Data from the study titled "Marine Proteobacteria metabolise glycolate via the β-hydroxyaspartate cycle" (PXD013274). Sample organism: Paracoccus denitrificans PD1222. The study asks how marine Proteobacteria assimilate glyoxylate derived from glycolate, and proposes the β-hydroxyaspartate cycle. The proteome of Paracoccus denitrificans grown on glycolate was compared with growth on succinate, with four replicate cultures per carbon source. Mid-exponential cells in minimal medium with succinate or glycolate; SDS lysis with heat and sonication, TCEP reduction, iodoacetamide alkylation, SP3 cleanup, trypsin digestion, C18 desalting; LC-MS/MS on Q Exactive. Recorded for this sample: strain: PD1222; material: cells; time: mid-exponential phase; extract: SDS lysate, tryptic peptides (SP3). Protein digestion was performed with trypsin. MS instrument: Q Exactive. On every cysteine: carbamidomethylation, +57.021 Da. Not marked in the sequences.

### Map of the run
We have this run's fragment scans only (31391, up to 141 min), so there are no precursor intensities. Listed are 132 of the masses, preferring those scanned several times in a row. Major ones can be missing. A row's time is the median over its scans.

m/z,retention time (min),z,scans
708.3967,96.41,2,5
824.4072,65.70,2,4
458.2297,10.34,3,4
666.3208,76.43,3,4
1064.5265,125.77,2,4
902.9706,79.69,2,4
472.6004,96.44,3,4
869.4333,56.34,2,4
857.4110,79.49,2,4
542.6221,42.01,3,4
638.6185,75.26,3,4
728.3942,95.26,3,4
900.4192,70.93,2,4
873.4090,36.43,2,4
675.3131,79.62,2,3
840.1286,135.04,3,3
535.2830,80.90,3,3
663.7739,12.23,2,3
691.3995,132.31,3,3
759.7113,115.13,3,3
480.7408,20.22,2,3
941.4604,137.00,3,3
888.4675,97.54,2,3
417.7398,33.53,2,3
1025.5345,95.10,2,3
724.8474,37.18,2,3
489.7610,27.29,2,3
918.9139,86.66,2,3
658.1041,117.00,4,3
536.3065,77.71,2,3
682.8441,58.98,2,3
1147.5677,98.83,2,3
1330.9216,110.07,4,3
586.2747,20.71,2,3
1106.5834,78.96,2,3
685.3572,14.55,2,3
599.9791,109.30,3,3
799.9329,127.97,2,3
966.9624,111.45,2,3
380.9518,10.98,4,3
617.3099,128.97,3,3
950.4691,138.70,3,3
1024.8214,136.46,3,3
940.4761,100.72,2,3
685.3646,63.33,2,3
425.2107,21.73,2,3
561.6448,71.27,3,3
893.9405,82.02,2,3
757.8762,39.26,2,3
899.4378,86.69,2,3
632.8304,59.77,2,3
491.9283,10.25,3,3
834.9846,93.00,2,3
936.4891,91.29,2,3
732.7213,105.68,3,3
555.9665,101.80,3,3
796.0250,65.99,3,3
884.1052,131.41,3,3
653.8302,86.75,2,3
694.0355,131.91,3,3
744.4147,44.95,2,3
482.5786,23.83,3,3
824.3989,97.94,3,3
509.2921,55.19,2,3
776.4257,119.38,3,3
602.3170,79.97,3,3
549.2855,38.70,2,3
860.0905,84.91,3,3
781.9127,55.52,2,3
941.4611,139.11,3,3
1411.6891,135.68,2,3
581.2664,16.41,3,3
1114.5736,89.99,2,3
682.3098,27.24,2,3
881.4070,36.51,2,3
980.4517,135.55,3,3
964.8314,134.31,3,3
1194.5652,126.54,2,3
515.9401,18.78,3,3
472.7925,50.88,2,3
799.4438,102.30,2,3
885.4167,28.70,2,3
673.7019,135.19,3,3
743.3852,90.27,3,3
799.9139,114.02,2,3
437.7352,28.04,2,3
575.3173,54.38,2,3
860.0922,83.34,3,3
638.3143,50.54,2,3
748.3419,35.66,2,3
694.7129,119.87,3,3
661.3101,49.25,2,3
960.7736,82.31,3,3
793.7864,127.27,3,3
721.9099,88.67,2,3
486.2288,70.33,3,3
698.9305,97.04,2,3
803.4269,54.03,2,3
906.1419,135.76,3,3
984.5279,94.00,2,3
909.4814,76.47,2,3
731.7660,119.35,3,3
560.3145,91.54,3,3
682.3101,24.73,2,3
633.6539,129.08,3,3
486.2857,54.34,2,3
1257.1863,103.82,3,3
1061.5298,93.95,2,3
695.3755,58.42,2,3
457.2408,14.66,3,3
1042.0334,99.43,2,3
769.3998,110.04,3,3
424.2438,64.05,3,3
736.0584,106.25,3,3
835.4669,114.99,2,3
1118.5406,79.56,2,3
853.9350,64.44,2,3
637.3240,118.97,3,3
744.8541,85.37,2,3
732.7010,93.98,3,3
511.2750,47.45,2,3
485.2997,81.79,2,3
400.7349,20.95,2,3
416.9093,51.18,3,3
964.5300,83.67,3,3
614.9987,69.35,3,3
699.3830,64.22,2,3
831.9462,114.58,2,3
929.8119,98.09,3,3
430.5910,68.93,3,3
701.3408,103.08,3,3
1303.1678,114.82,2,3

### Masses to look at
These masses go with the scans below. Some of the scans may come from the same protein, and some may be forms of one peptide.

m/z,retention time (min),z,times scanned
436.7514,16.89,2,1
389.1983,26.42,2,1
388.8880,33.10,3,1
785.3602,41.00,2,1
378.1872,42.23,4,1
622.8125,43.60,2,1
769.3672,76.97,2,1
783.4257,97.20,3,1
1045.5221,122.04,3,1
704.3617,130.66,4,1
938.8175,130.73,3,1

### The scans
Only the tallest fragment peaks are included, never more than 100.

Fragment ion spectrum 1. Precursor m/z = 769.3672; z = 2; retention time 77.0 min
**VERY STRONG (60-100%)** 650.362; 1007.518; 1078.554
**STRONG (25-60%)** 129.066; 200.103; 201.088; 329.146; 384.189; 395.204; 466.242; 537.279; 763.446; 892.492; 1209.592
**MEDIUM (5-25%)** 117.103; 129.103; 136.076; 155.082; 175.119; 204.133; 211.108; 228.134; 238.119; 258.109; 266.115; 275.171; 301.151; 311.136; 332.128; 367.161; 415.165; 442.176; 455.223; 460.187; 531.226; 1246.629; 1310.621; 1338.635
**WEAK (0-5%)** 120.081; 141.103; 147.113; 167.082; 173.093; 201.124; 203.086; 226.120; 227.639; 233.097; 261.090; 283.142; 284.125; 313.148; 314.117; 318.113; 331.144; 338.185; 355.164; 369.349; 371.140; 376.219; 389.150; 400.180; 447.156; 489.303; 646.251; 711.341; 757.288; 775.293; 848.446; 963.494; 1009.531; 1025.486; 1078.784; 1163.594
Proposed sequence: AGAEMADEILAAGYR
P(correct): 0.99
Identified fragments: 129.066 (b2), 136.076 (imm. Y), 173.093 (int(AE-28)), 175.119 (y1), 200.103 (b3), 201.088 (int(AE)), 203.086 (int(MA)), 233.097 (int(EM-28)), 258.109 (int(GAE)), 261.090 (int(EM)), 301.151 (a4), 311.136 (b4-18), 314.117 (int(AEM-18)), 318.113 (int(MAD)), 329.146 (b4), 332.128 (int(AEM)), 338.185 (y2), 389.150 (int(GAEM)), 395.204 (y3), 442.176 (b5-18), 447.156 (int(EMAD)), 460.187 (b5), 466.242 (y4), 531.226 (b6), 537.279 (y5), 646.251 (b7), 650.362 (y6), 757.288 (b8-18), 763.446 (y7), 775.293 (b8), 892.492 (y8), 1007.518 (y9), 1078.554 (y10), 1209.592 (y11), 1338.635 (y12)

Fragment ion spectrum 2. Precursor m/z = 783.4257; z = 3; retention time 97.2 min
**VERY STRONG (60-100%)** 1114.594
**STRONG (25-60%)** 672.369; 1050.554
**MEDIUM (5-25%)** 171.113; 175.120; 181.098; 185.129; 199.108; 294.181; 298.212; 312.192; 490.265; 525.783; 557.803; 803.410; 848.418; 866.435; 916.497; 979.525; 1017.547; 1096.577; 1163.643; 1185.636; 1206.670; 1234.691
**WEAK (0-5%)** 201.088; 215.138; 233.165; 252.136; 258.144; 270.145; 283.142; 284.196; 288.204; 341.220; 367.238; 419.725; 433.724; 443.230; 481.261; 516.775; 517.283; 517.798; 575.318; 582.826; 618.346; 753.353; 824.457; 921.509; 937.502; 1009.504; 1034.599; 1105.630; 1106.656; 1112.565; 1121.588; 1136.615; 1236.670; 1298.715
Proposed sequence: EPRPESGIIALAPTIMPGETIR
P(correct): 0.99
Identified fragments: 171.113 (int(GI)), 175.120 (y1), 185.129 (int(IA)), 199.108 (a2), 215.138 (int(TI)), 252.136 (int(APT-18)), 258.144 (int(SGI)), 270.145 (int(APT)), 284.196 (int(GII)), 288.204 (y2), 294.181 (int(PTI-18)), 298.212 (int(IIA)), 312.192 (int(PTI)), 433.724 (b8^2), 481.261 (b9-18^2), 490.265 (b9^2), 516.775 (b10-18^2), 525.783 (b10^2), 557.803 (y10^2), 575.318 (y5), 672.369 (y6), 753.353 (b7), 803.410 (y7), 848.418 (b8-18), 866.435 (b8), 916.497 (y8), 979.525 (b9), 1017.547 (y9), 1050.554 (b10), 1096.577 (y10-18), 1114.594 (y10), 1163.643 (b11), 1185.636 (y11), 1234.691 (b12), 1298.715 (y12)

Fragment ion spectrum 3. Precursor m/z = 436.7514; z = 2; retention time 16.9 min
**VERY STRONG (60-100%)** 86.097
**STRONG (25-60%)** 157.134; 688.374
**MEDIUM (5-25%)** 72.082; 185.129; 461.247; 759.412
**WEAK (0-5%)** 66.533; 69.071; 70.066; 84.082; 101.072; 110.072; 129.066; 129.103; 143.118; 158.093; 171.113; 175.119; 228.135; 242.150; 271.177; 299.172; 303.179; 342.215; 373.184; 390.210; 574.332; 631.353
Proposed sequence: IAGGLASQR
P(correct): 0.99
Identified fragments: 86.097 (imm. L/I), 101.072 (imm. Q), 129.066 (int(AG)), 143.118 (int(GL-28)), 157.134 (a2), 158.093 (y1-17), 171.113 (int(GL)), 175.119 (y1), 185.129 (b2), 228.135 (int(GGL)), 242.150 (b3), 271.177 (a4), 299.172 (b4), 303.179 (y2), 373.184 (y3-17), 390.210 (y3), 461.247 (y4), 574.332 (y5), 631.353 (y6), 688.374 (y7), 759.412 (y8)

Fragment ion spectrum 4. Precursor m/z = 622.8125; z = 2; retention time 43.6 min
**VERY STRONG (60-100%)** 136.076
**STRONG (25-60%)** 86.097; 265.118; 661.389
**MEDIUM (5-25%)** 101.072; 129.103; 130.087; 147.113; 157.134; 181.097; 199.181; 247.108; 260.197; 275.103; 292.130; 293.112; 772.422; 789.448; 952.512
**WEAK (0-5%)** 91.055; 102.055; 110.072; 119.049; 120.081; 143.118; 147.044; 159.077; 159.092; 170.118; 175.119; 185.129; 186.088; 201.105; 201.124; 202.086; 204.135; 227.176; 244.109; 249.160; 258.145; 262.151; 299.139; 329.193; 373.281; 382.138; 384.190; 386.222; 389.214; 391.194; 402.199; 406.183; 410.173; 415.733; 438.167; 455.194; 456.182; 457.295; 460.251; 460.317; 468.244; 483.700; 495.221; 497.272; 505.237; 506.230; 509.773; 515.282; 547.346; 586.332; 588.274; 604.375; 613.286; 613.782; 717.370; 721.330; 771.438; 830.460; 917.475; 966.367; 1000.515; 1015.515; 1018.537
Proposed sequence: EYYQGGSSLLK
P(correct): 0.99
Identified fragments: 86.097 (imm. L/I), 101.072 (imm. Q), 102.055 (a1), 129.103 (y1-18), 130.087 (y1-17), 136.076 (imm. Y), 147.113 (y1), 186.088 (int(QG)), 199.181 (int(LL-28)), 201.124 (int(SL)), 227.176 (int(LL)), 260.197 (y2), 265.118 (a2), 275.103 (b2-18), 292.130 (int(YQ)), 293.112 (b2), 373.281 (y3), 386.222 (y8-18^2), 438.167 (b3-18), 455.194 (int(YYQ)), 456.182 (b3), 460.317 (y4), 468.244 (y9-17^2), 547.346 (y5), 661.389 (y7), 771.438 (y8-18), 772.422 (y8-17), 789.448 (y8), 952.512 (y9)

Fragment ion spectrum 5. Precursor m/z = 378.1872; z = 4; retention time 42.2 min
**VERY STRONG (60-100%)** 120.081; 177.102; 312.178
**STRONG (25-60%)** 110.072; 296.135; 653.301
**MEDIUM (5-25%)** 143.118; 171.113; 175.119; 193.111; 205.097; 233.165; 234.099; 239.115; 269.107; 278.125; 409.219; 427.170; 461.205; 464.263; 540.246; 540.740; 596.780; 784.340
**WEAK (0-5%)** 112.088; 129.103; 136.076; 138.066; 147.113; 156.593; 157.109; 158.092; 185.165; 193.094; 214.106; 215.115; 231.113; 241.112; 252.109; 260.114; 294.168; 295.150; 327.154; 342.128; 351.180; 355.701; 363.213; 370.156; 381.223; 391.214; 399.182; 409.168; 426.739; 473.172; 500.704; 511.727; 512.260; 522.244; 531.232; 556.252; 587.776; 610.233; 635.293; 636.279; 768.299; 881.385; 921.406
Proposed sequence: IGFIGTHMPEDHR
P(correct): 0.99
Identified fragments: 110.072 (imm. H), 112.088 (imm. R-17), 120.081 (imm. F), 143.118 (a2), 156.593 (y2^2), 157.109 (y1-18), 158.092 (y1-17), 171.113 (b2), 175.119 (y1), 177.102 (int(GF-28)), 205.097 (int(GF)), 214.106 (y3^2), 239.115 (int(TH)), 241.112 (int(HM-28)), 269.107 (int(HM)), 278.125 (int(GTH-18)), 294.168 (y2-18), 295.150 (y2-17), 296.135 (int(GTH)), 312.178 (y2), 327.154 (y5^2), 342.128 (int(PED)), 370.156 (int(THM)), 409.219 (int(IGTH)), 461.205 (y7^2), 473.172 (int(MPED)), 511.727 (y8^2), 531.232 (y9-18^2), 556.252 (y4), 587.776 (y10-18^2), 596.780 (y10^2), 635.293 (y5-18), 636.279 (y5-17), 653.301 (y5), 784.340 (y6), 921.406 (y7)

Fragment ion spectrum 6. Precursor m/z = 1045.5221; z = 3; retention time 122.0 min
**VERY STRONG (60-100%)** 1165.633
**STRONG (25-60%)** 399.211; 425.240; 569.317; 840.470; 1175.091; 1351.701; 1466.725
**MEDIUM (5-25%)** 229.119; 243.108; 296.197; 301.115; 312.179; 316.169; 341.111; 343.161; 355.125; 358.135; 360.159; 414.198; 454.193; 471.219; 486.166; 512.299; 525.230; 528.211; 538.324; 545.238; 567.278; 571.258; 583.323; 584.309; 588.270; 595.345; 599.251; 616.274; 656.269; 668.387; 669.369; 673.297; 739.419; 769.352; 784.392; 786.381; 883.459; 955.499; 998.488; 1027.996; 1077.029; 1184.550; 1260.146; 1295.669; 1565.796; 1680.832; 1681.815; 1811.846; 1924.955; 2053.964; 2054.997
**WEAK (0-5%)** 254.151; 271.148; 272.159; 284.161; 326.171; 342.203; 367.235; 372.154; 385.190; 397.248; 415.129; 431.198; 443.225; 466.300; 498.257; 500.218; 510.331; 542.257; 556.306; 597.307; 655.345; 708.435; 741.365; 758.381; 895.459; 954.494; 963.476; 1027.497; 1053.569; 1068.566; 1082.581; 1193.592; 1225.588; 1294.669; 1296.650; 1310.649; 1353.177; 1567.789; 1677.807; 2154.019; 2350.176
Proposed sequence: AMLDNAGLPVVEIMDVDGEPIDTAVGISHR
P(correct): 0.99
Identified fragments: 229.119 (int(LD)), 243.108 (int(NAG)), 254.151 (int(TAV-18)), 272.159 (int(TAV)), 296.197 (int(PVV)), 301.115 (int(DNA)), 312.179 (y2), 316.169 (b3), 326.171 (int(PID)), 342.203 (int(VEI)), 343.161 (int(LDN)), 358.135 (int(DNAG)), 360.159 (int(MLD)), 367.235 (int(GLPV)), 399.211 (y3), 414.198 (int(LDNA)), 425.240 (int(PVVE)), 431.198 (b4), 498.257 (int(PIDTA)), 512.299 (y4), 528.211 (b5-17), 538.324 (int(PVVEI)), 545.238 (b5), 569.317 (y5), 583.323 (y11^2), 599.251 (b6-17), 616.274 (b6), 656.269 (b7-17), 668.387 (y6), 669.369 (int(PVVEIM)), 673.297 (b7), 739.419 (y7), 769.352 (b8-17), 786.381 (b8), 840.470 (y8), 955.499 (y9), 1027.497 (y19^2), 1027.996 (y19^2 13C), 1068.566 (y10), 1077.029 (y20^2), 1165.633 (y11), 1175.091 (y22^2), 1193.592 (b12-17), 1260.146 (y24^2), 1294.669 (y12), 1295.669 (y25^2), 1351.701 (y13), 1466.725 (y14), 1565.796 (y15), 1567.789 (p^2), 1680.832 (y16), 1811.846 (y17), 1924.955 (y18), 2053.964 (y19)

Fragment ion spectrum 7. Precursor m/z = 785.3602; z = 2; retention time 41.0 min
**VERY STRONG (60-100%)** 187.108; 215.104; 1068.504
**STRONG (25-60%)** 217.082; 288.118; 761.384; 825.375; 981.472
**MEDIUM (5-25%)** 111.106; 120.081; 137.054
Proposed sequence: DVSEASGVSEM[+15.9949]TVSR
P(correct): 0.90
Identified fragments: 187.108 (a2), 215.104 (b2), 217.082 (int(SE)), 288.118 (int(SEA)), 825.375 (y7), 981.472 (y9), 1068.504 (y10)

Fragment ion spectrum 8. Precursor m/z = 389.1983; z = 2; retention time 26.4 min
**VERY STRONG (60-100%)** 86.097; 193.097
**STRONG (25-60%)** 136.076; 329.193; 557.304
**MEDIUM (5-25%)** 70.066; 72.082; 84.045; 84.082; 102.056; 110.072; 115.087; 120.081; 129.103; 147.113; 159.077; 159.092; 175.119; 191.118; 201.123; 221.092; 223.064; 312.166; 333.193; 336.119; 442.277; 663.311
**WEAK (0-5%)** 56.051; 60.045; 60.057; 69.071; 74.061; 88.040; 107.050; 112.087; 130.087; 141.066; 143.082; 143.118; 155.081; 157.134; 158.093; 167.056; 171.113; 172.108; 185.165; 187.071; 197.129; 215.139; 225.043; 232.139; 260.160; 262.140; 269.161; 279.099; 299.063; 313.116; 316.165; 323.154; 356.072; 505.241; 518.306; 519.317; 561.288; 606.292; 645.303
Proposed sequence: GYDIPGR
P(correct): 0.99
Identified fragments: 70.066 (imm. P), 86.097 (imm. L/I), 88.040 (imm. D), 112.087 (imm. R-17), 136.076 (imm. Y), 155.081 (int(PG)), 158.093 (y1-17), 175.119 (y1), 193.097 (a2), 221.092 (b2), 232.139 (y2), 279.099 (int(YD)), 312.166 (y3-17), 329.193 (y3), 336.119 (b3), 442.277 (y4), 557.304 (y5)

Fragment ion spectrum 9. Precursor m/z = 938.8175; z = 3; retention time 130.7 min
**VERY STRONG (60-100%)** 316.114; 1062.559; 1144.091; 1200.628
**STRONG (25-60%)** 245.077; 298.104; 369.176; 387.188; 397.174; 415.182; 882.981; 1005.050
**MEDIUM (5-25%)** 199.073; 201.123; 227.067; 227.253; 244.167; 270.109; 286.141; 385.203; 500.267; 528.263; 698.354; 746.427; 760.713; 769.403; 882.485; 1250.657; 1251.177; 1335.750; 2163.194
Proposed sequence: EDAVLYDMLSWRPSGVILAGLEHSR
P(correct): 0.99
Identified fragments: 201.123 (int(LS)), 227.067 (b2-18), 245.077 (b2), 286.141 (int(DAV)), 298.104 (b3-18), 316.114 (b3), 385.203 (y7^2), 387.188 (a4), 397.174 (b4-18), 415.182 (b4), 528.263 (b5), 698.354 (y6), 746.427 (y14^2), 769.403 (y7), 882.485 (y8), 882.981 (y16^2), 1005.050 (y18^2), 1062.559 (y19^2), 1144.091 (b21^2), 1200.628 (y21^2), 1335.750 (y13)

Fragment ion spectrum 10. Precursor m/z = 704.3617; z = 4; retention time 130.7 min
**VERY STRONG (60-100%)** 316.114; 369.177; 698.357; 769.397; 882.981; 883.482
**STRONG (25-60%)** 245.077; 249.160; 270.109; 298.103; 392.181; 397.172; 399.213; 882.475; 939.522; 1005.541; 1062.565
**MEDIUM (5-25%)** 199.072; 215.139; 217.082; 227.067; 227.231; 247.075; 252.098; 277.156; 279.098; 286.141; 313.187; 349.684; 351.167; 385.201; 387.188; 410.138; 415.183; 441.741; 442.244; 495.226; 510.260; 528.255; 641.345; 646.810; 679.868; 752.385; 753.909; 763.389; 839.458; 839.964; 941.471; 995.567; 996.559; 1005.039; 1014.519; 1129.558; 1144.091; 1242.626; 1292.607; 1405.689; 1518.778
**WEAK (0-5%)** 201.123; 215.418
The same neutral mass as scan 9, at another charge and at about the same time. Recurring here: that scan's b21^2, y6, y7, y7^2, y8, y16^2, y18^2 and y19^2.
Proposed sequence: EDAVLYDMLSWRPSGVILAGLEHSR
P(correct): 0.99
Identified fragments: 201.123 (int(LS)), 217.082 (a2), 227.067 (b2-18), 245.077 (b2), 247.075 (int(DM)), 249.160 (int(LY-28)), 277.156 (int(LY)), 279.098 (int(YD)), 286.141 (int(DAV)), 298.103 (b3-18), 316.114 (b3), 349.684 (y6^2), 385.201 (y7^2), 387.188 (a4), 392.181 (int(LYD)), 397.172 (b4-18), 399.213 (y3), 410.138 (int(YDM)), 415.183 (b4), 441.741 (y8^2), 510.260 (b5-18), 528.255 (y4), 641.345 (y5), 698.357 (y6), 769.397 (y7), 839.458 (y15^2), 882.475 (y8), 882.981 (y16^2), 883.482 (y16^2 13C), 939.522 (y17^2), 995.567 (y9), 1005.039 (y18^2), 1005.541 (y18^2 13C), 1014.519 (b18-18^2), 1062.565 (y19^2), 1144.091 (b21^2)

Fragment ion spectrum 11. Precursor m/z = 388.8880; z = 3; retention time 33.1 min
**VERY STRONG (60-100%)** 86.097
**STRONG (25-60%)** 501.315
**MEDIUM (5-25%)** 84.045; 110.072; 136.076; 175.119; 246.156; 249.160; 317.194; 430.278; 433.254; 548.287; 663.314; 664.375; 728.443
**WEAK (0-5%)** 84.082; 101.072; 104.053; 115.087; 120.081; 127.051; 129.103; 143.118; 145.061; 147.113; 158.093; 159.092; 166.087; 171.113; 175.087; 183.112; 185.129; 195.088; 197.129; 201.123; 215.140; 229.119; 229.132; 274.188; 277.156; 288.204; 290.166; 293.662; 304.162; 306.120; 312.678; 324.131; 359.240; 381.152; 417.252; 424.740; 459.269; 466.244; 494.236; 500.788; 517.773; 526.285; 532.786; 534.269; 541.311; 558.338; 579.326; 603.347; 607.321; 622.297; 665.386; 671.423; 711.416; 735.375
Proposed sequence: LGEHGLQLAAR
P(correct): 0.99
Identified fragments: 84.045 (imm. E-18), 86.097 (imm. L/I), 101.072 (imm. Q), 110.072 (imm. H), 143.118 (a2), 158.093 (y1-17), 171.113 (b2), 175.119 (y1), 185.129 (int(LA)), 195.088 (int(HG)), 229.132 (y2-17), 246.156 (y2), 304.162 (b6^2), 306.120 (int(GEH-18)), 317.194 (y3), 324.131 (int(GEH)), 381.152 (int(GEHG)), 430.278 (y4), 433.254 (y8^2), 466.244 (a5), 494.236 (b5), 517.773 (y10-17^2), 526.285 (y10^2), 541.311 (y5-17), 558.338 (y5), 579.326 (a6), 607.321 (b6), 671.423 (y6), 711.416 (y7-17), 728.443 (y7), 735.375 (b7)

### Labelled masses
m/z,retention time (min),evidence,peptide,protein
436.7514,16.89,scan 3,IAGGLASQR,Periplasmic binding protein/LacI transcriptional regulator (A1B3H6)
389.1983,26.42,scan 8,GYDIPGR,Periplasmic binding protein/LacI transcriptional regulator (A1B3H6)
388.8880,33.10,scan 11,LGEHGLQLAAR,Periplasmic binding protein/LacI transcriptional regulator (A1B3H6)
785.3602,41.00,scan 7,DVSEASGVSEM[+15.9949]TVSR,Periplasmic binding protein/LacI transcriptional regulator (A1B3H6)
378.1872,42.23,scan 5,IGFIGTHMPEDHR,Periplasmic binding protein/LacI transcriptional regulator (A1B3H6)
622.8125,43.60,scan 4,EYYQGGSSLLK,Periplasmic binding protein/LacI transcriptional regulator (A1B3H6)
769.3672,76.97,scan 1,AGAEMADEILAAGYR,Periplasmic binding protein/LacI transcriptional regulator (A1B3H6)
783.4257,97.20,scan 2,EPRPESGIIALAPTIMPGETIR,Periplasmic binding protein/LacI transcriptional regulator (A1B3H6)
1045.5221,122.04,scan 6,AMLDNAGLPVVEIMDVDGEPIDTAVGISHR,Periplasmic binding protein/LacI transcriptional regulator (A1B3H6)
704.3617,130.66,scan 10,EDAVLYDMLSWRPSGVILAGLEHSR,Periplasmic binding protein/LacI transcriptional regulator (A1B3H6)
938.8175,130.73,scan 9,EDAVLYDMLSWRPSGVILAGLEHSR,Periplasmic binding protein/LacI transcriptional regulator (A1B3H6)

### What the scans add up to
- Scans 1, 2, 3, 4, 5, 6, 7, 8, 9, 10 and 11: 10 peptides of Periplasmic binding protein/LacI transcriptional regulator (Pden_1978, A1B3H6). These scans cover residues 14-28, 58-66, 112-136, 140-169, 171-185, 187-199, 211-232, 269-275 and 316-337 of its 339 residues.